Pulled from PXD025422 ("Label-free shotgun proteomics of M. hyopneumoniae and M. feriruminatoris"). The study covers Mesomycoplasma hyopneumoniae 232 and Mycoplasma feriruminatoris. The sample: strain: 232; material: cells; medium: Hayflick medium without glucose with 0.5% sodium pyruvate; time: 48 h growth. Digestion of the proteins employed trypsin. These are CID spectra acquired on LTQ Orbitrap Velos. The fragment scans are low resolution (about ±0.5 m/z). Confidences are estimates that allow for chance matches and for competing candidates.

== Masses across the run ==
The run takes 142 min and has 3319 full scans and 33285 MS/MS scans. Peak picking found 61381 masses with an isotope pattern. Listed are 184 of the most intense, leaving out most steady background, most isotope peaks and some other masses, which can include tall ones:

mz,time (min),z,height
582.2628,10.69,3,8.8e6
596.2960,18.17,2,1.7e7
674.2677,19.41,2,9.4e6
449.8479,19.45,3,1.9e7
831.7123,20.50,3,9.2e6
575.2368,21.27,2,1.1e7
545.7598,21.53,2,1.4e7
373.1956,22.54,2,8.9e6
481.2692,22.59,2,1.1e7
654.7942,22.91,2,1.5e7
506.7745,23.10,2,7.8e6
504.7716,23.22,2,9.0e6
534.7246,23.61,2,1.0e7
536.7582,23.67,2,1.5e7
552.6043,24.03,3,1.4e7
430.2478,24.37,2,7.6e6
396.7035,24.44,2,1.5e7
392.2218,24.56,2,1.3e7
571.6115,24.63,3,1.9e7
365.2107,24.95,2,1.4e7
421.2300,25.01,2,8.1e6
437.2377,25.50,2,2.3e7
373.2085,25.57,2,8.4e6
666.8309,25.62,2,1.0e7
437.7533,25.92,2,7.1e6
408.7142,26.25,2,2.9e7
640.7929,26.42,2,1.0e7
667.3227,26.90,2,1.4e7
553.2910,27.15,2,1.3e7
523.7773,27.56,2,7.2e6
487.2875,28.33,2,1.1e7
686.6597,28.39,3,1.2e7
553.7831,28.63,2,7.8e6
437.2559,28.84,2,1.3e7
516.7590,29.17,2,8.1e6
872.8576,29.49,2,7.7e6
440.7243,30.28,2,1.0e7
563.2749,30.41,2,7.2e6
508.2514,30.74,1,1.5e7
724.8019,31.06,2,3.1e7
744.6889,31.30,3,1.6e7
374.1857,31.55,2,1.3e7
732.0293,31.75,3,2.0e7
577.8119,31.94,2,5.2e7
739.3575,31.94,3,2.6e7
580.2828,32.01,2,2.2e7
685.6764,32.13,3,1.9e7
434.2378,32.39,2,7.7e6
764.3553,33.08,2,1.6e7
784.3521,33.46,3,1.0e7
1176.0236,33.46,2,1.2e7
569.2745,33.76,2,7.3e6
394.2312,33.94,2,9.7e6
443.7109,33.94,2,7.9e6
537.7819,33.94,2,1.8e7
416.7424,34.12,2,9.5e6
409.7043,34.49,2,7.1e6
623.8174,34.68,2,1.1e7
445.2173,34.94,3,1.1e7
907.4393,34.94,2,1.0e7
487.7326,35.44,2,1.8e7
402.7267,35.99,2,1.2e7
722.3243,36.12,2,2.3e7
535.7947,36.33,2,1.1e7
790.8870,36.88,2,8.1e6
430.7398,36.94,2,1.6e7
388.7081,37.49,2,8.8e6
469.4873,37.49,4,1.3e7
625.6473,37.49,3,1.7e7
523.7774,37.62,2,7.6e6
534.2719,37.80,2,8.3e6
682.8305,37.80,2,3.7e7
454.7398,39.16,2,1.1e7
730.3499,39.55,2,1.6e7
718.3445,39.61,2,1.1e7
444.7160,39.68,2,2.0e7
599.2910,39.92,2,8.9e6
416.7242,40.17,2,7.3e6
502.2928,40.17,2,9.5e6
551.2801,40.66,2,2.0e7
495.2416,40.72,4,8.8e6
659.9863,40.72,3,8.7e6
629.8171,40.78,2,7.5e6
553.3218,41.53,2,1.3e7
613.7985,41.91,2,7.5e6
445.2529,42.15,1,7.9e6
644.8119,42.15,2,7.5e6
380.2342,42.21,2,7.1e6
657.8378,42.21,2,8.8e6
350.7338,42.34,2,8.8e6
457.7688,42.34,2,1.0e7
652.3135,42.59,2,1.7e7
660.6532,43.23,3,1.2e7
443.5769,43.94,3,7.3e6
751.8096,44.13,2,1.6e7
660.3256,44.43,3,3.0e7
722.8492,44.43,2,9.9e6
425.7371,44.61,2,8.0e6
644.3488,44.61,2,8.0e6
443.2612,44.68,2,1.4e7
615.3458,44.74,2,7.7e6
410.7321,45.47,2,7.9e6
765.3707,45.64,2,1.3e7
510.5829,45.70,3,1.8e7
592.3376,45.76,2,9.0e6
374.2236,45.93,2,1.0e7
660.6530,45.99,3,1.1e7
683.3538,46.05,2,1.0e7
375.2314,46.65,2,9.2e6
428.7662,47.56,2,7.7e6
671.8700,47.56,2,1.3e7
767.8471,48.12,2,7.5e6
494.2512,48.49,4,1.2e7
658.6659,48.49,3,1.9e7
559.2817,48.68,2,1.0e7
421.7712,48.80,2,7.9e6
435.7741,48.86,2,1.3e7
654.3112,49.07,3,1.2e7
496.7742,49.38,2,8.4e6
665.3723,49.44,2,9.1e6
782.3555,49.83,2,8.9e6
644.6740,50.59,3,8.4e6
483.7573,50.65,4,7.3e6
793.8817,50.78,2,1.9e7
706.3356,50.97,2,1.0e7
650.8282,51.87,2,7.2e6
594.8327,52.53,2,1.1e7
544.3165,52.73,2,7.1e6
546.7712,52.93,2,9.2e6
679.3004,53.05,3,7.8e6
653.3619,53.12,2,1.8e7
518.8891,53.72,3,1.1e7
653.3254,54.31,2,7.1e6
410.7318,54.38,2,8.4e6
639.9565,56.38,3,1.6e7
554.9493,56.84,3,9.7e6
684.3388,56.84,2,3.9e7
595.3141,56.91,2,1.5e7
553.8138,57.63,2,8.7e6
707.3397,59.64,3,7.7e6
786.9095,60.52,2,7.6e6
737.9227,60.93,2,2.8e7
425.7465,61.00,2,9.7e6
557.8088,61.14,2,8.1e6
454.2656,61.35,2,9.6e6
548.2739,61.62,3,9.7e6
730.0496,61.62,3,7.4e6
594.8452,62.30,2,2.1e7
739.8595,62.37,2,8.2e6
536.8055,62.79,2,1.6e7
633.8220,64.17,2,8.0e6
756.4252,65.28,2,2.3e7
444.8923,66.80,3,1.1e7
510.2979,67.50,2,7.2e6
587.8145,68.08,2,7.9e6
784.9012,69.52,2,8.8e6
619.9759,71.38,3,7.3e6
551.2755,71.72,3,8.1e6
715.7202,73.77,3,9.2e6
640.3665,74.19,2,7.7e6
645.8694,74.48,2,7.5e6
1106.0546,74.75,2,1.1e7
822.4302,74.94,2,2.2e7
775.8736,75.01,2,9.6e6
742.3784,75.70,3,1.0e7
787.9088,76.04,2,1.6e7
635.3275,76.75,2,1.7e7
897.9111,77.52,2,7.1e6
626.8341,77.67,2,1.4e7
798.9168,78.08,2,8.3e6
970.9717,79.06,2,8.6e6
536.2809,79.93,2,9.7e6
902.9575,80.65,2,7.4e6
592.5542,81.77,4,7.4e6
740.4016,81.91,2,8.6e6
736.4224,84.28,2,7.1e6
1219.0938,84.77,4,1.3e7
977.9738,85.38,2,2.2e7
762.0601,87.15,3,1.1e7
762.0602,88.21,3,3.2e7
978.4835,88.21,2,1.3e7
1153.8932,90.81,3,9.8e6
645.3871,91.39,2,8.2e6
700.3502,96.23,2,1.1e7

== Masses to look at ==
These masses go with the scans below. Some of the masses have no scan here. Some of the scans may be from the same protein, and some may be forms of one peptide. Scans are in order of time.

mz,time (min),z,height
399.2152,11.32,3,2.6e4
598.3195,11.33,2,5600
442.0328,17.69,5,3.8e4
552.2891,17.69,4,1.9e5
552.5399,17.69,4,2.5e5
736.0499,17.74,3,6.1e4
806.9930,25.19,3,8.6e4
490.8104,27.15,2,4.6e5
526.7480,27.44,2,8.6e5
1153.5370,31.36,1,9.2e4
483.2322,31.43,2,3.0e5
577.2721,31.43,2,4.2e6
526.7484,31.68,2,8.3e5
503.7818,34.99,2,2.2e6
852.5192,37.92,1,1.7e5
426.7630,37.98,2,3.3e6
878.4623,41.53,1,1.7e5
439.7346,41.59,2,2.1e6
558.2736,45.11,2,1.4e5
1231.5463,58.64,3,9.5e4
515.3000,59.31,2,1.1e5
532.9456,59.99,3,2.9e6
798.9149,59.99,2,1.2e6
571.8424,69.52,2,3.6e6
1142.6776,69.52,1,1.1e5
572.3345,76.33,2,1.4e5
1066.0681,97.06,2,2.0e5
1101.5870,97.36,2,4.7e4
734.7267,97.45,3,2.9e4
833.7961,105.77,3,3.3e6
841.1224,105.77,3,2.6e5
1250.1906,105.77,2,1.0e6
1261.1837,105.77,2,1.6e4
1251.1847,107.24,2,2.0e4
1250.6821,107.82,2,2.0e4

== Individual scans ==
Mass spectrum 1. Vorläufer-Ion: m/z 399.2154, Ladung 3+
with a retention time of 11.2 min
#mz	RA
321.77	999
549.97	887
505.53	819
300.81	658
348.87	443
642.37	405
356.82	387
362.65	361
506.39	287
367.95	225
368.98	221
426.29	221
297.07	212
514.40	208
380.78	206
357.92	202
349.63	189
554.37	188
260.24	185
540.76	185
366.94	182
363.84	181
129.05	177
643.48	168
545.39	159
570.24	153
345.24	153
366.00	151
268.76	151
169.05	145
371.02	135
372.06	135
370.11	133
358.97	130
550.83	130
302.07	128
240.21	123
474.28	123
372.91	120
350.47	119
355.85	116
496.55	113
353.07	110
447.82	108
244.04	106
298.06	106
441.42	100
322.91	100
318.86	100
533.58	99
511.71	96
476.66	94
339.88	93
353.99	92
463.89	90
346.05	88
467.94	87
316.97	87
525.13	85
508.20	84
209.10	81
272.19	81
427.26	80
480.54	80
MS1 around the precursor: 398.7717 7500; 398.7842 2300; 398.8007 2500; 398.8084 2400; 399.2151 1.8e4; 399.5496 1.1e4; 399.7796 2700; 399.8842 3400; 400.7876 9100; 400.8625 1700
Interpreted peaks: 345.24 is y(3) +TPK, 474.28 is y(4) +E, 545.39 is y(5) +A, 642.37 is y(6) +P, 321.77 is y(6) 2+, 300.81 is y(8) 3+ +EK, 514.40 is y(9) 2+ +Q, 549.97 is y(10) 2+ +A, 554.37 is b(5), 426.29 is b(4) or b(8) 2+, 643.48 is y(6) M+1
First choice: PAQEKPAETPK, probability 99%

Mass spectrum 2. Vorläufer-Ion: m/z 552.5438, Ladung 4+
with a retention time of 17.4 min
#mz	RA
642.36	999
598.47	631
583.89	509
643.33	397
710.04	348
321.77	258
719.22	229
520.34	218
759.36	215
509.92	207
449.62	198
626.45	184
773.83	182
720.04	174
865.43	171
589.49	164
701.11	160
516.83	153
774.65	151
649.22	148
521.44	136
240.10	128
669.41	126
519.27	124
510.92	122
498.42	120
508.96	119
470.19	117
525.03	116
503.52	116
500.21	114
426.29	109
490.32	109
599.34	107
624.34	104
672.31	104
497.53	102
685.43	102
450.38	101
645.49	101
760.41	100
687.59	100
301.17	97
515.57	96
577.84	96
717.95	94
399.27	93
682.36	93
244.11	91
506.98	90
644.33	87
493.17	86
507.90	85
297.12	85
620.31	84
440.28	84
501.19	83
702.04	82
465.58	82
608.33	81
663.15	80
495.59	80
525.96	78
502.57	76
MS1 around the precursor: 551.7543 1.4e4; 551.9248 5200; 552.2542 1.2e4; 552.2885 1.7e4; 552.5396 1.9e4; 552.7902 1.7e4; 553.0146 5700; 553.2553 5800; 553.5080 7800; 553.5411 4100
Interpreted peaks: 244.11 is y(2) +PK, 642.36 is y(6), 598.47 is y(11) 2+, 583.89 is y(16) 3+, 608.33 is b(6)-H2O, 865.43 is b(8)-H2O, 710.04 is b(13)-H2O 2+, 626.45 is b(6) or y(17) 3+, 643.33 is y(6) M+1
First choice: EAEKPAQEKPAQEKPAETPK via the M+1 peak, probability 98%

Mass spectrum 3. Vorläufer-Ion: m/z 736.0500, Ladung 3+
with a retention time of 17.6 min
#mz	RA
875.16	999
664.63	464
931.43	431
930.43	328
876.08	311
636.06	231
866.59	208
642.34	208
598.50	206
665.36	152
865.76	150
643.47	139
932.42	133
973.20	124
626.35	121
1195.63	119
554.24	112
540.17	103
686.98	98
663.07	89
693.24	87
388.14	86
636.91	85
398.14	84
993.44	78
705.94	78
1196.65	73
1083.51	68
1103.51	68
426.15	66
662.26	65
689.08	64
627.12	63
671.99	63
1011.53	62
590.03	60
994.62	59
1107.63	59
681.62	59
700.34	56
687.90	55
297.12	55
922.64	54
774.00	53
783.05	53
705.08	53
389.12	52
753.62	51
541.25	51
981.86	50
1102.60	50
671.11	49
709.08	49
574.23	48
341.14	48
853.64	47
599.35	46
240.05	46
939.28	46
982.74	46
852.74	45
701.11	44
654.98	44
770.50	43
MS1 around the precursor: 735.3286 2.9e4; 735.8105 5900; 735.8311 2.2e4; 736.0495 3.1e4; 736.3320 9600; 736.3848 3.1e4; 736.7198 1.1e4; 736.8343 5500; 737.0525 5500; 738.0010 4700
Interpreted peaks: 642.34 is y(6), 770.50 is y(7) +K, 1195.63 is y(11), 598.50 is y(11) 2+, 875.16 is y(16) 2+, 939.28 is y(17) 2+ +K, 693.24 is y(19) 3+ +AE, 626.35 is b(6), 1011.53 is b(9) +QEK, 783.05 is b(14) 2+, 931.43 is b(17) 2+ +PAE, 993.44 is b(9)-H2O, 973.20 is b(18)-H2O 2+, 994.62 is b(9)-H2O M+1, 1196.65 is y(11) M+1
First choice: EAEKPAQEKPAQEKPAETPK, probability 98%

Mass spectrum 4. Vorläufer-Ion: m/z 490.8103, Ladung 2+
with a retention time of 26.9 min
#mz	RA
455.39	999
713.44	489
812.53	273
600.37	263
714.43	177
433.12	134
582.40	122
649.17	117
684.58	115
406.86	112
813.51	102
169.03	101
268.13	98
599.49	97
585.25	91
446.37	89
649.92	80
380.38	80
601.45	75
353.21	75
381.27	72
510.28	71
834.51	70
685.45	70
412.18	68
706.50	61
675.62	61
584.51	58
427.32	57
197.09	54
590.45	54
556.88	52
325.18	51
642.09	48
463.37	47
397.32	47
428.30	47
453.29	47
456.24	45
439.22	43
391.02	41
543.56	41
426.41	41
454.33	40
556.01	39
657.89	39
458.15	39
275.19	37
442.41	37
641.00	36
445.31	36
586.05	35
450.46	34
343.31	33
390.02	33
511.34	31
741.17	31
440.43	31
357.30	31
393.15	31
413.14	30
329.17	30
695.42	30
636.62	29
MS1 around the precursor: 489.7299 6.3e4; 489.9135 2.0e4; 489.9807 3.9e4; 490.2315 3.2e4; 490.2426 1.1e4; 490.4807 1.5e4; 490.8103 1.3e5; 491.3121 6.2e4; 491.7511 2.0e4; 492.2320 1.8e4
Interpreted peaks: 275.19 is y(2) +KK, 600.37 is y(5) +EPV, 713.44 is y(6) +I, 812.53 is y(7) +V, 406.86 is y(7) 2+, 455.39 is y(8) 2+ +P, 169.03 is b(2) +AP, 268.13 is b(3) +V, 381.27 is b(4) +I, 510.28 is b(5) +E, 706.50 is b(7) +PV, 834.51 is b(8) +K, 582.40 is y(5)-H2O, 695.42 is y(6)-H2O, 446.37 is y(8)-H2O 2+, 353.21 is a(4), 511.34 is b(5) M+1, 601.45 is y(5) M+1, 714.43 is y(6) M+1, 813.51 is y(7) M+1
First choice: APVIEPVKK, probability 99%

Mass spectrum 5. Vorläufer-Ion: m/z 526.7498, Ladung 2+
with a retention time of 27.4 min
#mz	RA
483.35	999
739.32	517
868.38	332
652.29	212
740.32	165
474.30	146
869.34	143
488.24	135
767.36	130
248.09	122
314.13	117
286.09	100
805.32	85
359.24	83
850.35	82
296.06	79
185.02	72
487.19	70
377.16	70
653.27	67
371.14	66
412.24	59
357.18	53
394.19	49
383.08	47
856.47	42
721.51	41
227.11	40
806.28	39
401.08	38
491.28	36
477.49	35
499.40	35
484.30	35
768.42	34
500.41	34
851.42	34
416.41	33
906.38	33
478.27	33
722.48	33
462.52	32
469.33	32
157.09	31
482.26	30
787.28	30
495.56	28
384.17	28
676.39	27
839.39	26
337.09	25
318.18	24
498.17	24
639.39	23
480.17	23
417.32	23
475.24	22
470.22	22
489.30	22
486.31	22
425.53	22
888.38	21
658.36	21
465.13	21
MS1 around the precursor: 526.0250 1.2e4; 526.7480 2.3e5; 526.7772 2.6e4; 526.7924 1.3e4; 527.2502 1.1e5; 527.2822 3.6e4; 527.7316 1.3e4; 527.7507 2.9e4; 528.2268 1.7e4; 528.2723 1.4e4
Interpreted peaks: 248.09 is y(2) +TK, 377.16 is y(3) +E, 652.29 is y(5) +FQ, 739.32 is y(6) +S, 868.38 is y(7) +E, 483.35 is y(8) 2+ +P, 185.02 is b(2) +SP, 314.13 is b(3) +E, 401.08 is b(4) +S, 676.39 is b(6) +FQ, 805.32 is b(7) +E, 906.38 is b(8) +T, 359.24 is y(3)-H2O, 487.19 is y(4)-H2O, 488.24 is y(4)-NH3, 850.35 is y(7)-H2O, 474.30 is y(8)-H2O 2+, 296.06 is b(3)-H2O, 383.08 is b(4)-H2O, 787.28 is b(7)-H2O, 888.38 is b(8)-H2O, 157.09 is a(2), 286.09 is a(3), 489.30 is y(4)-NH3 M+1, 653.27 is y(5) M+1, 740.32 is y(6) M+1, 806.28 is b(7) M+1, 869.34 is y(7) M+1
First choice: SPESFQETK, probability 99%

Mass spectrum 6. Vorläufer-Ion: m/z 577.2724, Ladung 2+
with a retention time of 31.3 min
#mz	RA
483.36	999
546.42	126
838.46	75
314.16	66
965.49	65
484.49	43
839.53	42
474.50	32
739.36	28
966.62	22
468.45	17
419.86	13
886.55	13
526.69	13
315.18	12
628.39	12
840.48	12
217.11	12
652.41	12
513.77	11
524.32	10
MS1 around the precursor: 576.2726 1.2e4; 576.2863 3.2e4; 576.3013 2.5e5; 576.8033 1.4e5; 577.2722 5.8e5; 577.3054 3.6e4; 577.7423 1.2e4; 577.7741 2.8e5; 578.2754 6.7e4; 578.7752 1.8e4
Interpreted peaks: 739.36 is y(6), 965.49 is y(8) +PE, 483.36 is y(8) 2+, 966.62 is y(8) M+1
First choice: TSPESFQETK, probability 90%

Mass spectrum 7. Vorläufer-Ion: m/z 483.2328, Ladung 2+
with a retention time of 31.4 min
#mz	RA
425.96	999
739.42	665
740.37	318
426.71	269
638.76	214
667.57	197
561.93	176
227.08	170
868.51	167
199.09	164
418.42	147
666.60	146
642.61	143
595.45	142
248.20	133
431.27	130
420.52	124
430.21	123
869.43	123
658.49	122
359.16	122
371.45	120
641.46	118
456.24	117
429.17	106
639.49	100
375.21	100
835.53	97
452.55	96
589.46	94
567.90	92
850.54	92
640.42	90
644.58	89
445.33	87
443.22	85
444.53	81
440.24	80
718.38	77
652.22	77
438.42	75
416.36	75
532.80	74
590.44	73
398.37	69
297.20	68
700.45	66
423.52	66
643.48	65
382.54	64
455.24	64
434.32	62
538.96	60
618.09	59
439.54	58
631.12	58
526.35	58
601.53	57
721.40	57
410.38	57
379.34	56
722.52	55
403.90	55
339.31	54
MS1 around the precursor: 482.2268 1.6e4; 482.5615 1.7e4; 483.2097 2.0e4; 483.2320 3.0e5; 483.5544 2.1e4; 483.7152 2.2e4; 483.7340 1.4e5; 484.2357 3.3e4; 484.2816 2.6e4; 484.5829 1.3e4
Against scan 5, this peptide measures about 87.03 Da lighter. The peaks in common include that scan's y(2), y(6) and y(7). Shifted by that mass: scan 5's b(3) to 227.08 (b(2) here), b(6) to 589.46 (b(5) here), b(7) to 718.38 (b(6) here).
Interpreted peaks: 248.20 is y(2) +TK, 739.42 is y(6), 868.51 is y(7) +E, 227.08 is b(2) +PE, 589.46 is b(5) +SFQ, 718.38 is b(6) +E, 359.16 is y(3)-H2O, 721.40 is y(6)-H2O, 425.96 is y(7)-H2O 2+, 443.22 is b(4)-H2O, 700.45 is b(6)-H2O, 199.09 is a(2), 740.37 is y(6) M+1
First choice: PESFQETK, probability 98%

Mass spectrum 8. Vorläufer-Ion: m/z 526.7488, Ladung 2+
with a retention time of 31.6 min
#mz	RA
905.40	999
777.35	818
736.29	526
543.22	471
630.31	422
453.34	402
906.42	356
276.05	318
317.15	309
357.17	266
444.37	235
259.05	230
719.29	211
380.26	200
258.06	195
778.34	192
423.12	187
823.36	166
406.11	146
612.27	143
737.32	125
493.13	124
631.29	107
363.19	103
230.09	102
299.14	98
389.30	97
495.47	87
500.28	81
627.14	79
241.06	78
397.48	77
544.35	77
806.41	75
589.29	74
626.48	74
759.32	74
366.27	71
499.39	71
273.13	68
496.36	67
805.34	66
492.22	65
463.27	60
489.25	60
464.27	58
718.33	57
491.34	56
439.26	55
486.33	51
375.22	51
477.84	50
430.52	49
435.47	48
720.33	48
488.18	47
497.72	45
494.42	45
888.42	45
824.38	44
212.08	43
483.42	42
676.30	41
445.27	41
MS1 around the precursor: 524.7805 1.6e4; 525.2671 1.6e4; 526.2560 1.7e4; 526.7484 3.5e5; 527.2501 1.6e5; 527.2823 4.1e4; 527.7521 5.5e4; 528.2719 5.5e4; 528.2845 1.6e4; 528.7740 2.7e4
Interpreted peaks: 276.05 is y(2) +QE, 423.12 is y(3) +F, 736.29 is y(6) +PES, 823.36 is y(7) +S, 230.09 is b(2) +KT, 317.15 is b(3) +S, 543.22 is b(5) +PE, 630.31 is b(6) +S, 777.35 is b(7) +F, 389.30 is b(7) 2+, 905.40 is b(8) +Q, 453.34 is b(8) 2+, 258.06 is y(2)-H2O, 259.05 is y(2)-NH3, 406.11 is y(3)-NH3, 492.22 is y(4)-H2O, 493.13 is y(4)-NH3, 718.33 is y(6)-H2O, 719.29 is y(6)-NH3, 805.34 is y(7)-H2O, 212.08 is b(2)-H2O, 299.14 is b(3)-H2O, 612.27 is b(6)-H2O, 759.32 is b(7)-H2O, 888.42 is b(8)-NH3, 544.35 is b(5) M+1, 631.29 is b(6) M+1, 720.33 is y(6)-NH3 M+1, 737.32 is y(6) M+1, 778.34 is b(7) M+1, 824.38 is y(7) M+1, 906.42 is b(8) M+1
First choice: KTSPESFQE, probability 99%

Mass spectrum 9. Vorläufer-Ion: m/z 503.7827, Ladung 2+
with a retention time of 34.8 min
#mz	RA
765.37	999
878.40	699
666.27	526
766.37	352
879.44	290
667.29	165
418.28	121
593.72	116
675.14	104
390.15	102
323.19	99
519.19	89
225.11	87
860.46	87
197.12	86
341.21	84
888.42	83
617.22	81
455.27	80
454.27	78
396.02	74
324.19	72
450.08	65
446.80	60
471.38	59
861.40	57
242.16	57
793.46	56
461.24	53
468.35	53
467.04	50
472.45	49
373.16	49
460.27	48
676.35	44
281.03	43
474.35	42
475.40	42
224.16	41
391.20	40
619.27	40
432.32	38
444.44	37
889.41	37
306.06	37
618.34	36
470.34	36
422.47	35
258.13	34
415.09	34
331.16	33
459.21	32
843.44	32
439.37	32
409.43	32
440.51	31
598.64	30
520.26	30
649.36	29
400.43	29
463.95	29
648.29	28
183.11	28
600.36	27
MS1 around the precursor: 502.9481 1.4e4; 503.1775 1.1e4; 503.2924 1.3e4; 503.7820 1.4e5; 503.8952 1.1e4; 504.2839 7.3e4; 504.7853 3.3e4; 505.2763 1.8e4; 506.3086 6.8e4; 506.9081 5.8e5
Interpreted peaks: 390.15 is y(3) +NEK, 519.19 is y(4) +E, 666.27 is y(5) +F, 765.37 is y(6) +V, 878.40 is y(7) +L, 242.16 is b(2) +KL, 341.21 is b(3) +V, 617.22 is b(5) +FE, 860.46 is b(7) +NE, 258.13 is y(2)-H2O, 373.16 is y(3)-NH3, 648.29 is y(5)-H2O, 224.16 is b(2)-H2O, 225.11 is b(2)-NH3, 323.19 is b(3)-H2O, 470.34 is b(4)-H2O, 600.36 is b(5)-NH3, 843.44 is b(7)-NH3, 460.27 is a(4), 520.26 is y(4) M+1, 618.34 is b(5) M+1, 667.29 is y(5) M+1, 766.37 is y(6) M+1, 879.44 is y(7) M+1
First choice: KLVFENEK, probability 99%

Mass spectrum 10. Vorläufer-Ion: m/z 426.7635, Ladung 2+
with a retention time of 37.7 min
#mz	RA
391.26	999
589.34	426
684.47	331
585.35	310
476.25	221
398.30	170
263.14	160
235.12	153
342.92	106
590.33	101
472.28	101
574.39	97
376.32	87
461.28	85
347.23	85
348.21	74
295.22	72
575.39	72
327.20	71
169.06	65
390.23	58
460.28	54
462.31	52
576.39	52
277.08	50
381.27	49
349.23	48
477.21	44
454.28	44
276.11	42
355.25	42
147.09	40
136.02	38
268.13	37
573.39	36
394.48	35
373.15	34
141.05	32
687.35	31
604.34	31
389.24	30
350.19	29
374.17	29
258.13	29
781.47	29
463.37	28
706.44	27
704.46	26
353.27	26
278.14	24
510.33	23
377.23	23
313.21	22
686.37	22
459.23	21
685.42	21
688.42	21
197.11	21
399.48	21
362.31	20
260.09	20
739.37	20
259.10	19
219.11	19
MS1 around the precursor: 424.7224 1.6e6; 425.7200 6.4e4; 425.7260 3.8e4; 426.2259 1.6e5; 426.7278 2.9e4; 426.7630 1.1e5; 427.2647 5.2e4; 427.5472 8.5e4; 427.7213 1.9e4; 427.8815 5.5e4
Compared with scan 4, the neutral mass is about 128.09 Da lighter. Recurring here: that scan's b(2), b(3), b(4), b(5) and b(7). Shifted by that mass, divided by the ion's charge: that scan's y(2) to 147.09 (y(1) here), y(5) to 472.28 (y(4) here), y(6) to 585.35 (y(5) here), y(7) to 684.47 (y(6) here), y(7) 2+ to 342.92 (y(6) 2+ here).
Interpreted peaks: 147.09 is y(1) +K, 472.28 is y(4) +EPV, 585.35 is y(5) +I, 684.47 is y(6) +V, 342.92 is y(6) 2+, 781.47 is y(7) +P, 391.26 is y(7) 2+, 169.06 is b(2) +AP, 268.13 is b(3) +V, 381.27 is b(4) +I, 510.33 is b(5) +E, 706.44 is b(7) +PV, 454.28 is y(4)-H2O, 589.34 is b(6)-H2O, 141.05 is a(2), 353.27 is a(4), 590.33 is b(6)-H2O M+1, 685.42 is y(6) M+1
First choice: APVIEPVK, probability 99%

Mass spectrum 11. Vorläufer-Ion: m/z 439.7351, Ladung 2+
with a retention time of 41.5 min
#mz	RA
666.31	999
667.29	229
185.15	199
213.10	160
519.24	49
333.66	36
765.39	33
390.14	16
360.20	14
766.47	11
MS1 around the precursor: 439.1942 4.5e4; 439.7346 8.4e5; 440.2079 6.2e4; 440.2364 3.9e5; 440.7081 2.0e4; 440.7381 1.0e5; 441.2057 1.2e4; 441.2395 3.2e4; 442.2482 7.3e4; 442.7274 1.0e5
Compared with scan 9, the neutral mass is about 128.10 Da lighter. The peaks in common include scan 9's y(3), y(4), y(5) and y(6). Moved by the same mass: that scan's b(3) to 213.10 (b(2) here).
Interpreted peaks: 390.14 is y(3) +NEK, 519.24 is y(4) +E, 666.31 is y(5) +F, 333.66 is y(5) 2+, 765.39 is y(6) +V, 213.10 is b(2) +LV, 360.20 is b(3) +F, 185.15 is a(2), 667.29 is y(5) M+1, 766.47 is y(6) M+1
First choice: LVFENEK, probability 99%

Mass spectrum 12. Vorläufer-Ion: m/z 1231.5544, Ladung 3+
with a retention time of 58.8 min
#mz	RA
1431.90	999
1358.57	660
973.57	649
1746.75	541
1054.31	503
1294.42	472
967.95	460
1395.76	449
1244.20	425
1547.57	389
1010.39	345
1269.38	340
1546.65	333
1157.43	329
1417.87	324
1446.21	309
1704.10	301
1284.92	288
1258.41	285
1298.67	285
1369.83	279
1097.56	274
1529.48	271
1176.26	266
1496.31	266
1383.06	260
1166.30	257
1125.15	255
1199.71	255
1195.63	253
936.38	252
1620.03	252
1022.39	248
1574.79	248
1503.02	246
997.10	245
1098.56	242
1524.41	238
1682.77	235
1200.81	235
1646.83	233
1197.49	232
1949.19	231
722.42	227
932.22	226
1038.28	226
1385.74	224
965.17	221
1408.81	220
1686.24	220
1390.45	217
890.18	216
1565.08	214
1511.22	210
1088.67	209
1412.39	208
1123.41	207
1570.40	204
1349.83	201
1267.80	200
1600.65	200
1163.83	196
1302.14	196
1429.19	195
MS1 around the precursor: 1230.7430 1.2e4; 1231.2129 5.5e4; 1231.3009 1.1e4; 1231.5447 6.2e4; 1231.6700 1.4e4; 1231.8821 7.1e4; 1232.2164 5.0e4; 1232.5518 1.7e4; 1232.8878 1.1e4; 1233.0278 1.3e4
Interpreted peaks: 722.42 is y(7), 1010.39 is y(11), 1097.56 is y(12) +S, 1298.67 is y(15) +GGS, 1385.74 is y(16) +S, 973.57 is y(24) 2+, 1038.28 is y(25) 2+ +E, 1166.30 is y(27) 2+ +QQ, 1294.42 is y(29) 2+ +QQ, 1358.57 is y(30) 2+ +Q, 1431.90 is y(31) 2+ +F, 1496.31 is y(32) 2+ +E, 1546.65 is y(33) 2+ +T, 1646.83 is y(35) 2+ +SI, 1704.10 is y(36) 2+ +N, 1746.75 is b(15), 1197.49 is b(24) 2+, 1529.48 is b(33) 2+, 1098.56 is y(12) M+1
First choice: ALTNSITEFQQQQQEGGSGGSGTSGGSSGGSSSGSTDQK via the M+1 peak, probability 85%

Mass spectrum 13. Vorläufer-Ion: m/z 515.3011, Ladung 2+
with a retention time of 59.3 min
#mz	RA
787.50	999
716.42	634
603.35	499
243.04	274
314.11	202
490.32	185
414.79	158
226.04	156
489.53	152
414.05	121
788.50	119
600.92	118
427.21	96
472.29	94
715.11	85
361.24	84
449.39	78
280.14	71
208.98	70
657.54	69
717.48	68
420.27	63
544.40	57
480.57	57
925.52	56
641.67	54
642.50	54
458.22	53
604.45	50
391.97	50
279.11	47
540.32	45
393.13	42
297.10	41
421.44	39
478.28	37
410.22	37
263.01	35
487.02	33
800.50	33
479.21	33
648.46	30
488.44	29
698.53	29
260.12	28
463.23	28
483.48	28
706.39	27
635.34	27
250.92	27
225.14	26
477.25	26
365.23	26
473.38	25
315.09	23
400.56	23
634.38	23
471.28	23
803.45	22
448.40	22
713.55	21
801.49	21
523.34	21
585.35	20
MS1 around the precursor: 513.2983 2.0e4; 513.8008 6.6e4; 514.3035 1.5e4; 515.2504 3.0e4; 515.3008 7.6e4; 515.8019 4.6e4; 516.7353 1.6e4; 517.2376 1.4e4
Interpreted peaks: 260.12 is y(2) +LK, 361.24 is y(3) +T, 490.32 is y(4) +E, 603.35 is y(5) +L, 716.42 is y(6) +L, 787.50 is y(7) +A, 243.04 is b(2) +NQ, 314.11 is b(3) +A, 427.21 is b(4) +L, 540.32 is b(5) +L, 472.29 is y(4)-H2O, 585.35 is y(5)-H2O, 698.53 is y(6)-H2O, 225.14 is b(2)-H2O, 226.04 is b(2)-NH3, 297.10 is b(3)-NH3, 410.22 is b(4)-NH3, 523.34 is b(5)-NH3, 473.38 is y(4)-H2O M+1, 604.45 is y(5) M+1, 717.48 is y(6) M+1, 788.50 is y(7) M+1
First choice: NQALLETLK, probability 99%

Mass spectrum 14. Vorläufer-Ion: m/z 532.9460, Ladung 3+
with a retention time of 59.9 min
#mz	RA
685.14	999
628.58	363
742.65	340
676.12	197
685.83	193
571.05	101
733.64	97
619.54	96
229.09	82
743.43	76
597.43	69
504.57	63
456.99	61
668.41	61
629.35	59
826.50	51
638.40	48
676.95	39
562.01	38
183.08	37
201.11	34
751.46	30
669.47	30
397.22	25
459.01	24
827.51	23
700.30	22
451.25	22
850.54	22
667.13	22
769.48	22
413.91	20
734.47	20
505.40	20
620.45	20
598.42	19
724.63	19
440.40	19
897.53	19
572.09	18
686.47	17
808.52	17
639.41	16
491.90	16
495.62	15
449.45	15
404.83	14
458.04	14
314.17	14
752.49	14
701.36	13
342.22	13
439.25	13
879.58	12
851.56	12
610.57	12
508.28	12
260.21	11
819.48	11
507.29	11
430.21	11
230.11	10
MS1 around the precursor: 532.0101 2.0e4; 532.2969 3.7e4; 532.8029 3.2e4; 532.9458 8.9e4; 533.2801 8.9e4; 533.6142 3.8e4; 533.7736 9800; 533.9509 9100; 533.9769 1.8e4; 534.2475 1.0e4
Interpreted peaks: 397.22 is y(3) +HLK, 597.43 is y(5) +SI, 668.41 is y(6) +A, 769.48 is y(7) +T, 826.50 is y(8) +G, 413.91 is y(8) 2+, 571.05 is y(11) 2+ +DQA, 628.58 is y(12) 2+ +D, 685.14 is y(13) 2+ +I, 742.65 is y(14) 2+ +D, 229.09 is b(2) +LD, 700.30 is b(6), 751.46 is y(7)-H2O, 619.54 is y(12)-H2O 2+, 676.12 is y(13)-H2O 2+, 733.64 is y(14)-H2O 2+, 201.11 is a(2), 598.42 is y(5) M+1, 701.36 is b(6) M+1, 752.49 is y(7)-H2O M+1, 827.51 is y(8) M+1
First choice: LDIDDQAGTASIHLK, probability 99%

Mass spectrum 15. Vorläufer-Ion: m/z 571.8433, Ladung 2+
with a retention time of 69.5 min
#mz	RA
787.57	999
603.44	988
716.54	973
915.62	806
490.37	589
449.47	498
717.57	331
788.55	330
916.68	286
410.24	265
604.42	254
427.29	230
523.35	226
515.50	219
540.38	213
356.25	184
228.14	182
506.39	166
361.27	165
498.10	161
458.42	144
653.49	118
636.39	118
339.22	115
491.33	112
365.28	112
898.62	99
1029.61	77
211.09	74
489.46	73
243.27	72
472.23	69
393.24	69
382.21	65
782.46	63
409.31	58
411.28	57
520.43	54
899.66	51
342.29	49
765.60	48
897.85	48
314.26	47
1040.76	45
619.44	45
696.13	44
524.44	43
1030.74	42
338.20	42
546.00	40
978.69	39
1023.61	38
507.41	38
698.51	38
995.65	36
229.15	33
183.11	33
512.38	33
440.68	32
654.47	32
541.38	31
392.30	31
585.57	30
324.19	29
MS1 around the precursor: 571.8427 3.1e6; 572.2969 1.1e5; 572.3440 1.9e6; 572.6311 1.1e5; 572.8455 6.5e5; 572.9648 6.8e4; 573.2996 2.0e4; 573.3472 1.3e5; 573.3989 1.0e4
Relative to scan 13, the neutral mass is about 113.08 Da heavier. Shared peaks include that scan's y(3), y(4), y(5), y(6) and y(7). Moved by the same mass: scan 13's b(2) to 356.25 (b(3) here), b(3) to 427.29 (b(4) here), b(4) to 540.38 (b(5) here), b(5) to 653.49 (b(6) here).
Interpreted peaks: 361.27 is y(3) +TLK, 490.37 is y(4) +E, 603.44 is y(5) +L, 716.54 is y(6) +L, 787.57 is y(7) +A, 915.62 is y(8) +Q, 458.42 is y(8) 2+, 1029.61 is y(9) +N, 515.50 is y(9) 2+, 228.14 is b(2) +LN, 356.25 is b(3) +Q, 427.29 is b(4) +A, 540.38 is b(5) +L, 653.49 is b(6) +L, 782.46 is b(7) +E, 243.27 is y(2)-NH3, 698.51 is y(6)-H2O, 898.62 is y(8)-NH3, 449.47 is y(8)-H2O 2+, 506.39 is y(9)-H2O 2+, 211.09 is b(2)-NH3, 338.20 is b(3)-H2O, 339.22 is b(3)-NH3, 409.31 is b(4)-H2O, 410.24 is b(4)-NH3, 523.35 is b(5)-NH3, 636.39 is b(6)-NH3, 978.69 is b(9)-H2O, 512.38 is a(5), 411.28 is b(4)-NH3 M+1, 491.33 is y(4) M+1, 524.44 is b(5)-NH3 M+1, 541.38 is b(5) M+1, 604.42 is y(5) M+1, 654.47 is b(6) M+1, 717.57 is y(6) M+1, 788.55 is y(7) M+1, 899.66 is y(8)-NH3 M+1, 916.68 is y(8) M+1, 1030.74 is y(9) M+1
First choice: LNQALLETLK, probability 99%

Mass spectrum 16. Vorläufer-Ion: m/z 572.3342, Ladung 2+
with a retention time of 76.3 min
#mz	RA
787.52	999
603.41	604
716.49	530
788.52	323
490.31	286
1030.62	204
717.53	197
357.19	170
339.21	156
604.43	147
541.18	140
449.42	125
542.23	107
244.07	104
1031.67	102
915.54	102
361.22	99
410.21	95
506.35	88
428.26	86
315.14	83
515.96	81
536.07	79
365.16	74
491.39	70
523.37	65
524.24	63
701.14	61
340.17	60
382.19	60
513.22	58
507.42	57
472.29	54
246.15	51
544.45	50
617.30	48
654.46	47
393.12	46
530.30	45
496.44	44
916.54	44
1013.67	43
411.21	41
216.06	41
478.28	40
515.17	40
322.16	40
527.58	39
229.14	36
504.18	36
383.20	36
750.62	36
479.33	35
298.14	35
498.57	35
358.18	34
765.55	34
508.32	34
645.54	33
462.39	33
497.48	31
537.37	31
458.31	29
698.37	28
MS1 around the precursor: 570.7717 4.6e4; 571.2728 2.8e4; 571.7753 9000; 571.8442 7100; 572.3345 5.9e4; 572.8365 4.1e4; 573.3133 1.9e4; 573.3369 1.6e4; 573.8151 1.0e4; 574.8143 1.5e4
Relative to scan 15, this peptide measures about 0.98 Da heavier. The peaks in common include scan 15's y(3), y(4), y(5), y(6), y(7), y(8), y(8) 2+ and y(9) 2+.
Interpreted peaks: 361.22 is y(3) +TLK, 490.31 is y(4) +E, 603.41 is y(5) +L, 716.49 is y(6) +L, 787.52 is y(7) +A, 915.54 is y(8) +Q, 458.31 is y(8) 2+, 1030.62 is y(9) +N[Deamidated], 515.96 is y(9) 2+, 229.14 is b(2) +LN[Deamidated], 357.19 is b(3) +Q, 428.26 is b(4) +A, 541.18 is b(5) +L, 654.46 is b(6) +L, 472.29 is y(4)-H2O, 698.37 is y(6)-H2O, 449.42 is y(8)-H2O 2+, 1013.67 is y(9)-NH3, 339.21 is b(3)-H2O, 410.21 is b(4)-H2O, 523.37 is b(5)-H2O, 358.18 is b(3) M+1, 491.39 is y(4) M+1, 604.43 is y(5) M+1, 717.53 is y(6) M+1, 788.52 is y(7) M+1, 916.54 is y(8) M+1, 1031.67 is y(9) M+1
First choice: LN[Deamidated]QALLETLK, probability 98%

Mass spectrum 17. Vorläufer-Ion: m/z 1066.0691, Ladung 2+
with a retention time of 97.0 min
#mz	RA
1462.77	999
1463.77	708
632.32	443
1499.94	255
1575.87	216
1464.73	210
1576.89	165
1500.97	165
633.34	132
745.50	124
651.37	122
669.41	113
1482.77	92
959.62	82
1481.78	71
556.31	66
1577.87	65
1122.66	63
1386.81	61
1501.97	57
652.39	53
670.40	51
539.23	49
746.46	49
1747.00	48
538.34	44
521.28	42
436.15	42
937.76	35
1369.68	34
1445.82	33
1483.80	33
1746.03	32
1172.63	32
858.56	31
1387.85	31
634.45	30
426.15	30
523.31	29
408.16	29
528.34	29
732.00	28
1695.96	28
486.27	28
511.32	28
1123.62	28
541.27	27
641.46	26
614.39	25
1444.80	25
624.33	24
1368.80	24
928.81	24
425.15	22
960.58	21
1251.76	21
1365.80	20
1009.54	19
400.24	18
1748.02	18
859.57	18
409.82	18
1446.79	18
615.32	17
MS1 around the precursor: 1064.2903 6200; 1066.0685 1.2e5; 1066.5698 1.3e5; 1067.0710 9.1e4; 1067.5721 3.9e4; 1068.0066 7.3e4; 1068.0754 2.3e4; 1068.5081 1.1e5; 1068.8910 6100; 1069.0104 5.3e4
Interpreted peaks: 436.15 is y(4), 632.32 is y(6) +PV, 745.50 is y(7) +L, 858.56 is y(8) +L, 959.62 is y(9) +T, 1122.66 is y(10) +Y, 1251.76 is y(11) +E, 1462.77 is y(13) +PN, 732.00 is y(13) 2+, 1575.87 is y(14) +L, 1746.03 is y(16) +GL, 937.76 is y(17) 2+ +Q, 556.31 is b(6), 669.41 is b(7) +L, 1009.54 is b(10) +PNE, 1172.63 is b(11) +Y, 1386.81 is b(13) +TL, 1499.94 is b(14) +L, 1695.96 is b(16) +PV, 614.39 is y(6)-H2O, 1444.80 is y(13)-H2O, 1445.82 is y(13)-NH3, 425.15 is b(5)-H2O, 426.15 is b(5)-NH3, 538.34 is b(6)-H2O, 539.23 is b(6)-NH3, 651.37 is b(7)-H2O, 1368.80 is b(13)-H2O, 1369.68 is b(13)-NH3, 1481.78 is b(14)-H2O, 1482.77 is b(14)-NH3, 528.34 is a(6), 641.46 is a(7), 633.34 is y(6) M+1, 670.40 is b(7) M+1, 746.46 is y(7) M+1, 859.57 is y(8) M+1, 960.58 is y(9) M+1, 1123.62 is y(10) M+1, 1387.85 is b(13) M+1, 1446.79 is y(13)-NH3 M+1, 1463.77 is y(13) M+1, 1483.80 is b(14)-NH3 M+1, 1500.97 is b(14) M+1, 1576.89 is y(14) M+1
First choice: SGLQGLLPNEYTLLPVSSDK, probability 99%

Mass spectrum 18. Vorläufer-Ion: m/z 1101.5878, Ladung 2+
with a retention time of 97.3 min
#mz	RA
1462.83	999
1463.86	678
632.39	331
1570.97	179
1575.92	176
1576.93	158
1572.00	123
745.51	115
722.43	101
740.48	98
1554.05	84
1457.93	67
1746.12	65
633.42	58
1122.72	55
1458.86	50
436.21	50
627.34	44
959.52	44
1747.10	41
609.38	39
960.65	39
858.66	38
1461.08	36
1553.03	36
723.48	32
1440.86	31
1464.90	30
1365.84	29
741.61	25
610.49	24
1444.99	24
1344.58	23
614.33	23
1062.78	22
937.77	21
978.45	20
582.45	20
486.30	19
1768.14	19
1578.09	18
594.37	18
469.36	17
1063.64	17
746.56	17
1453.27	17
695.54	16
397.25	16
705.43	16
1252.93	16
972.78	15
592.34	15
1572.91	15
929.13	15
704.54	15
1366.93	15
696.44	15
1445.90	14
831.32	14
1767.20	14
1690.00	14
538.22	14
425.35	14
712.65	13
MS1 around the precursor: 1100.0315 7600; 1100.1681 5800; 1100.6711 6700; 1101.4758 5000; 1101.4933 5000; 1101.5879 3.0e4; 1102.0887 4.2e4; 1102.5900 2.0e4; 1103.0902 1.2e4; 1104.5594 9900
Against scan 17, the neutral mass is about 71.04 Da heavier. The peaks in common include scan 17's y(7), y(8), y(9), y(10), y(13), y(14), y(16) and y(17) 2+. Moved by the same mass: scan 17's b(6) to 627.34 (b(7) here), b(7) to 740.48 (b(8) here), b(13) to 1457.93 (b(14) here), b(14) to 1570.97 (b(15) here).
Interpreted peaks: 436.21 is y(4), 632.39 is y(6) +PV, 745.51 is y(7) +L, 858.66 is y(8) +L, 959.52 is y(9) +T, 1122.72 is y(10) +Y, 1365.84 is y(12) +NE, 1462.83 is y(13) +P, 1575.92 is y(14) +L, 1746.12 is y(16) +GL, 937.77 is y(17) 2+ +Q, 627.34 is b(7), 740.48 is b(8) +L, 1457.93 is b(14), 1570.97 is b(15) +L, 614.33 is y(6)-H2O, 609.38 is b(7)-H2O, 722.43 is b(8)-H2O, 1062.78 is b(11)-H2O, 1440.86 is b(14)-NH3, 1553.03 is b(15)-H2O, 1554.05 is b(15)-NH3, 633.42 is y(6) M+1, 741.61 is b(8) M+1, 746.56 is y(7) M+1, 1366.93 is y(12) M+1, 1458.86 is b(14) M+1, 1463.86 is y(13) M+1, 1572.00 is b(15) M+1, 1576.93 is y(14) M+1, 1747.10 is y(16) M+1
First choice: ASGLQGLLPNEYTLLPVSSDK, probability 99%

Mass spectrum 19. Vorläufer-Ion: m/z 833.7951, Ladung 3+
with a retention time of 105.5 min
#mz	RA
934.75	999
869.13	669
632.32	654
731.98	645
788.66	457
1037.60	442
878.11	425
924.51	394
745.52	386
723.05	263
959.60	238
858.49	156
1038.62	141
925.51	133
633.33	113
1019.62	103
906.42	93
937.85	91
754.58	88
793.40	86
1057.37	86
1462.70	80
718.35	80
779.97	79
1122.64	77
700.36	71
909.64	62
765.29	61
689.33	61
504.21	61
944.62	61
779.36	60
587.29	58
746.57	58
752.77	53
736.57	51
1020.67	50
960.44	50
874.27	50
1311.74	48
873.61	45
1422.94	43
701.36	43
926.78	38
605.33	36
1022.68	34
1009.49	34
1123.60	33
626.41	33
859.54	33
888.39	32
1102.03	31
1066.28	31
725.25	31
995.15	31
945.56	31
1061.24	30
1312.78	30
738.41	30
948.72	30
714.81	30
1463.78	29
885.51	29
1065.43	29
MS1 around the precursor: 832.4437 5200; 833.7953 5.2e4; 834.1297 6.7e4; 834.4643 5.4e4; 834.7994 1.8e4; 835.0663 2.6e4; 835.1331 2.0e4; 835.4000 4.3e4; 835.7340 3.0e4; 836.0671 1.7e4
Relative to scan 18, the neutral mass is about 297.20 Da heavier. Shared peaks include scan 18's y(6), y(7), y(8), y(9), y(10), y(13) and y(17) 2+. Shifted by that mass: scan 18's b(7) to 924.51 (b(10) here), b(8) to 1037.60 (b(11) here).
Interpreted peaks: 632.32 is y(6), 745.52 is y(7) +L, 858.49 is y(8) +L, 959.60 is y(9) +T, 1122.64 is y(10) +Y, 1462.70 is y(13) +PNE, 731.98 is y(13) 2+, 788.66 is y(14) 2+ +L, 873.61 is y(16) 2+ +GL, 937.85 is y(17) 2+ +Q, 1022.68 is y(19) 2+ +GL, 1066.28 is y(20) 2+ +S, 626.41 is b(7), 754.58 is b(8) +Q, 924.51 is b(10) +GL, 1037.60 is b(11) +L, 878.11 is b(17) 2+, 934.75 is b(18) 2+ +L, 723.05 is y(13)-H2O 2+, 793.40 is b(9)-H2O, 1019.62 is b(11)-H2O, 869.13 is b(17)-H2O 2+, 1057.37 is y(20)-H2O 2+ or y(20)-NH3 2+, 633.33 is y(6) M+1, 746.57 is y(7) M+1, 859.54 is y(8) M+1, 925.51 is b(10) M+1, 960.44 is y(9) M+1, 1038.62 is b(11) M+1, 1123.60 is y(10) M+1, 1463.78 is y(13) M+1
First choice: LLAASGLQGLLPNEYTLLPVSSDK, probability 99%

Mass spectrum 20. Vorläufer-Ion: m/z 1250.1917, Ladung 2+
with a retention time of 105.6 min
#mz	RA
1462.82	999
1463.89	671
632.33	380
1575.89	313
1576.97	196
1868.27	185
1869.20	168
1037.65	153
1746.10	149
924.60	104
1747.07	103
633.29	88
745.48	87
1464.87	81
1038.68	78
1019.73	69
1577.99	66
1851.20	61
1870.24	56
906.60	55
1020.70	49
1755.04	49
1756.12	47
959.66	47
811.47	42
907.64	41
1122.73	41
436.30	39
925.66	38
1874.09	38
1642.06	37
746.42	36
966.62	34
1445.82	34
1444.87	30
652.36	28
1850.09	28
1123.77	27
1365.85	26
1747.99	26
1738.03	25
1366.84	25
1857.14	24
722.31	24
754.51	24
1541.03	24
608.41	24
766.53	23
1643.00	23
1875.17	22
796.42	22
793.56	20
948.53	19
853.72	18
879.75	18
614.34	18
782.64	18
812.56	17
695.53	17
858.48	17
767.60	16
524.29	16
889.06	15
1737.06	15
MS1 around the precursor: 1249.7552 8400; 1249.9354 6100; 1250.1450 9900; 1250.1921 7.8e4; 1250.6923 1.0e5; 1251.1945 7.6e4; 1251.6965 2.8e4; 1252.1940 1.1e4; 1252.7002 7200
The same neutral mass as scan 19, in a different charge state and at about the same time. Recurring here: that scan's b(10), b(11), y(6), y(7), y(8), y(9), y(10) and y(13).
Interpreted peaks: 436.30 is y(4), 632.33 is y(6) +PV, 745.48 is y(7) +L, 858.48 is y(8) +L, 959.66 is y(9) +T, 1122.73 is y(10) +Y, 1365.85 is y(12) +NE, 1462.82 is y(13) +P, 1575.89 is y(14) +L, 1746.10 is y(16) +GL, 1874.09 is y(17) +Q, 754.51 is b(8), 811.47 is b(9) +G, 924.60 is b(10) +L, 1037.65 is b(11) +L, 1541.03 is b(15), 1642.06 is b(16) +T, 1755.04 is b(17) +L, 1868.27 is b(18) +L, 614.34 is y(6)-H2O, 1444.87 is y(13)-H2O, 1445.82 is y(13)-NH3, 1857.14 is y(17)-NH3, 608.41 is b(7)-H2O, 793.56 is b(9)-H2O, 906.60 is b(10)-H2O, 1019.73 is b(11)-H2O, 1737.06 is b(17)-H2O, 1738.03 is b(17)-NH3, 1850.09 is b(18)-H2O, 1851.20 is b(18)-NH3, 633.29 is y(6) M+1, 746.42 is y(7) M+1, 812.56 is b(9) M+1, 925.66 is b(10) M+1, 1038.68 is b(11) M+1, 1123.77 is y(10) M+1, 1366.84 is y(12) M+1, 1463.89 is y(13) M+1, 1576.97 is y(14) M+1, 1643.00 is b(16) M+1, 1747.07 is y(16) M+1, 1756.12 is b(17) M+1, 1869.20 is b(18) M+1, 1875.17 is y(17) M+1
First choice: LLAASGLQGLLPNEYTLLPVSSDK, probability 99%

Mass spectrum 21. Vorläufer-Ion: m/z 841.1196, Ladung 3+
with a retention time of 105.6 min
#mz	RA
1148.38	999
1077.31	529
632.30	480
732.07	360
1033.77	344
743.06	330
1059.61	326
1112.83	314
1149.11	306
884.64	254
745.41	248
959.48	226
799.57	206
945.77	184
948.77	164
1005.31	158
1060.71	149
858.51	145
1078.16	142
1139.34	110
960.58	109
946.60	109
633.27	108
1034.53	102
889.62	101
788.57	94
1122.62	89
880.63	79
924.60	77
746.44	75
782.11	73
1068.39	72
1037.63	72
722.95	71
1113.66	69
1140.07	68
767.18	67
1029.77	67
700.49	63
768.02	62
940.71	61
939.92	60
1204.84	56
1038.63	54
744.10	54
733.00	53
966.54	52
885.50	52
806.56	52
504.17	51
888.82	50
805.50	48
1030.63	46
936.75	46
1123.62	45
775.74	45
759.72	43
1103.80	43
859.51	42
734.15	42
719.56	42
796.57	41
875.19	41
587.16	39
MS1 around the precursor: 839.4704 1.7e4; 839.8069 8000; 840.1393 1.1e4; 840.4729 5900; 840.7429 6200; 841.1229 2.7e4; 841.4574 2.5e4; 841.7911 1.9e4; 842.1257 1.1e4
Against scan 20, the neutral mass is about 21.97 Da heavier. The peaks in common include that scan's b(10), b(11), y(6), y(7), y(8), y(9) and y(10).
Interpreted peaks: 632.30 is y(6), 745.41 is y(7) +L, 858.51 is y(8) +L, 959.48 is y(9) +T, 1122.62 is y(10) +Y, 743.06 is y(13) 2+ +PNE[Cation:Na], 799.57 is y(14) 2+ +L, 884.64 is y(16) 2+ +GL, 948.77 is y(17) 2+ +Q, 1005.31 is y(18) 2+ +L, 1033.77 is y(19) 2+ +G, 1077.31 is y(20) 2+ +S, 1112.83 is y(21) 2+ +A, 1148.38 is y(22) 2+ +A, 1204.84 is y(23) 2+ +L, 924.60 is b(10), 1037.63 is b(11) +L, 700.49 is b(14) 2+ +PNE[Cation:Na], 945.77 is b(18) 2+, 633.27 is y(6) M+1, 746.44 is y(7) M+1, 859.51 is y(8) M+1, 960.58 is y(9) M+1, 1038.63 is b(11) M+1, 1123.62 is y(10) M+1
First choice: LLAASGLQGLLPNEYTLLPVSSDK + a sodium ion in place of a proton (+21.982 Da) (site open), probability 90%

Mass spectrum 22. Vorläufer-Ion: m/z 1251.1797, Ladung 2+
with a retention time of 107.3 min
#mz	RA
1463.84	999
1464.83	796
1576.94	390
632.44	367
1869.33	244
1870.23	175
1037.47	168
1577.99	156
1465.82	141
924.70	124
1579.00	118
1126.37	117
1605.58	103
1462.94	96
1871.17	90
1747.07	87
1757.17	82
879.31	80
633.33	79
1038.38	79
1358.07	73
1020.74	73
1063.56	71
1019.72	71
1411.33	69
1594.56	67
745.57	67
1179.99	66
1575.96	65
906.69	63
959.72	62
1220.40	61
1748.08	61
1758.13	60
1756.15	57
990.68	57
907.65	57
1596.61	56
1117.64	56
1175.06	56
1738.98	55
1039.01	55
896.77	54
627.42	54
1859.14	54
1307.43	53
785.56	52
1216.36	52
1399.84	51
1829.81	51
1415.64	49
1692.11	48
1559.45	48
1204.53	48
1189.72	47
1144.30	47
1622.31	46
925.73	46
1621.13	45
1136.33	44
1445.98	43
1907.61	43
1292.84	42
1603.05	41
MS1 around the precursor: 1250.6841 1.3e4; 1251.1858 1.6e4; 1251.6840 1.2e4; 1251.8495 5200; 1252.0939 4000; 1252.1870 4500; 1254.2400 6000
Interpreted peaks: 632.44 is y(6), 745.57 is y(7) +L, 959.72 is y(9) +TL, 1463.84 is y(13), 1576.94 is y(14) +L, 1747.07 is y(16) +GL, 924.70 is b(10), 1756.15 is b(17), 1869.33 is b(18) +L, 1445.98 is y(13)-H2O, 906.69 is b(10)-H2O, 1019.72 is b(11)-H2O, 1020.74 is b(11)-NH3, 1738.98 is b(17)-NH3, 896.77 is a(10), 633.33 is y(6) M+1, 925.73 is b(10) M+1, 1464.83 is y(13) M+1, 1577.99 is y(14) M+1, 1748.08 is y(16) M+1, 1870.23 is b(18) M+1
First choice: LLAASGLQGLLPN[Deamidated]EYTLLPVSSDK via the M+1 peak, probability 70%

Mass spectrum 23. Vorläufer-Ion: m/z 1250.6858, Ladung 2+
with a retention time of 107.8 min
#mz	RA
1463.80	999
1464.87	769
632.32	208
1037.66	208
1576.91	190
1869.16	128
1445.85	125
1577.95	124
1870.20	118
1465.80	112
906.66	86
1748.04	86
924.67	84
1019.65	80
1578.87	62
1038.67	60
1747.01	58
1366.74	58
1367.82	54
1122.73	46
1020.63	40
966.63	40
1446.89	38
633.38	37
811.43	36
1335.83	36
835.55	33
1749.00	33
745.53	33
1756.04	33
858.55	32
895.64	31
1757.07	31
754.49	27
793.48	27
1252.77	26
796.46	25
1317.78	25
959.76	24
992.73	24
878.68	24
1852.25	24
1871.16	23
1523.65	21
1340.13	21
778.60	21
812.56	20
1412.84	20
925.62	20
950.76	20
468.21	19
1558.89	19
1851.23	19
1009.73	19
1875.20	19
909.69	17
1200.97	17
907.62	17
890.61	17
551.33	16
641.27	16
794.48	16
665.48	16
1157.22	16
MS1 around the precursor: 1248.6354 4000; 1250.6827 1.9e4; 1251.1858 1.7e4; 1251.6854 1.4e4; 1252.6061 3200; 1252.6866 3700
Relative to scan 20, this peptide measures about 0.99 Da heavier. Shared peaks include scan 20's b(9), b(10), b(11), y(6), y(7), y(8), y(9) and y(10).
Interpreted peaks: 632.32 is y(6), 745.53 is y(7) +L, 858.55 is y(8) +L, 959.76 is y(9) +T, 1122.73 is y(10) +Y, 1366.74 is y(12) +N[Deamidated]E, 1463.80 is y(13) +P, 1576.91 is y(14) +L, 1747.01 is y(16) +GL, 754.49 is b(8), 811.43 is b(9) +G, 924.67 is b(10) +L, 1037.66 is b(11) +L, 1756.04 is b(17), 1869.16 is b(18) +L, 1445.85 is y(13)-H2O, 1558.89 is y(14)-H2O, 793.48 is b(9)-H2O, 906.66 is b(10)-H2O, 1019.65 is b(11)-H2O, 633.38 is y(6) M+1, 812.56 is b(9) M+1, 925.62 is b(10) M+1, 1038.67 is b(11) M+1, 1367.82 is y(12) M+1, 1446.89 is y(13)-H2O M+1, 1464.87 is y(13) M+1, 1577.95 is y(14) M+1, 1757.07 is b(17) M+1, 1870.20 is b(18) M+1
First choice: LLAASGLQGLLPN[Deamidated]EYTLLPVSSDK, probability 80%

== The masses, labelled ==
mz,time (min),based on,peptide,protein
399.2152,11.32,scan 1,PAQEKPAETPK,p110
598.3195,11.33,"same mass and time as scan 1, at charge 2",PAQEKPAETPK,p110
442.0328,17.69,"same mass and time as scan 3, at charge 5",EAEKPAQEKPAQEKPAETPK,p110
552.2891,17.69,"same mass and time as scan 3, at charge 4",EAEKPAQEKPAQEKPAETPK,p110
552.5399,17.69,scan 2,EAEKPAQEKPAQEKPAETPK via the M+1 peak,p110
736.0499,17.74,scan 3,EAEKPAQEKPAQEKPAETPK,p110
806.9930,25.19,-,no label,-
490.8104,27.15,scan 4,APVIEPVKK,p110
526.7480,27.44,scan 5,SPESFQETK,p110
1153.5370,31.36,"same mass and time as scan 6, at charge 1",TSPESFQETK,p110
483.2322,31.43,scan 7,PESFQETK,p110
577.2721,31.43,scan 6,TSPESFQETK,p110
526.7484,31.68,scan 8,KTSPESFQE,p110
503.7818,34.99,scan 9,KLVFENEK,p110
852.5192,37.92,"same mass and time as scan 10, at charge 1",APVIEPVK,p110
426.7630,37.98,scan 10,APVIEPVK,p110
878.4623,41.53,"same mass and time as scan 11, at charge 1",LVFENEK,p110
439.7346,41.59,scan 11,LVFENEK,p110
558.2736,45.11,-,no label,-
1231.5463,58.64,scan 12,ALTNSITEFQQQQQEGGSGGSGTSGGSSGGSSSGSTDQK via the M+1 peak,p110
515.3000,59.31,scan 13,NQALLETLK,p110
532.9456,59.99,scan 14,LDIDDQAGTASIHLK,p110
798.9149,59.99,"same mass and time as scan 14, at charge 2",LDIDDQAGTASIHLK,p110
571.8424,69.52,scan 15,LNQALLETLK,p110
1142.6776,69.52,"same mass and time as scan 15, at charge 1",LNQALLETLK,p110
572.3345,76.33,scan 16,LN[Deamidated]QALLETLK,p110
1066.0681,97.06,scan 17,SGLQGLLPNEYTLLPVSSDK,p110
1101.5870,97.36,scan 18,ASGLQGLLPNEYTLLPVSSDK,p110
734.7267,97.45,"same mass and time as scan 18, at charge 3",ASGLQGLLPNEYTLLPVSSDK,p110
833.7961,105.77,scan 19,LLAASGLQGLLPNEYTLLPVSSDK,p110
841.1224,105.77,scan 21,LLAASGLQGLLPNEYTLLPVSSDK with a sodium ion in place of a proton (+21.982 Da); the site is not settled,p110
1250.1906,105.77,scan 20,LLAASGLQGLLPNEYTLLPVSSDK,p110
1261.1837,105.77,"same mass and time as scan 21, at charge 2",LLAASGLQGLLPNEYTLLPVSSDK with a sodium ion in place of a proton (+21.982 Da); the site is not settled,p110
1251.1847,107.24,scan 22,LLAASGLQGLLPN[Deamidated]EYTLLPVSSDK via the M+1 peak (uncertain),"p110, if the peptide is right"
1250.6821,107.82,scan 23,LLAASGLQGLLPN[Deamidated]EYTLLPVSSDK (uncertain),"p110, if the peptide is right"

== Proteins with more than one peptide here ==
- Scans 1, 2, 3, 4, 5, 6, 7, 8, 9, 10, 11, 12, 13, 14, 15, 16, 17, 18, 19, 20 and 21: 17 peptides of P110 membrane protein (p110, Q600G1, Mesomycoplasma hyopneumoniae). These scans cover residues 209-219, 225-263, 303-322, 325-350, 357-380 and 385-399 of its 1410 residues. Scans 22 and 23 may belong here too.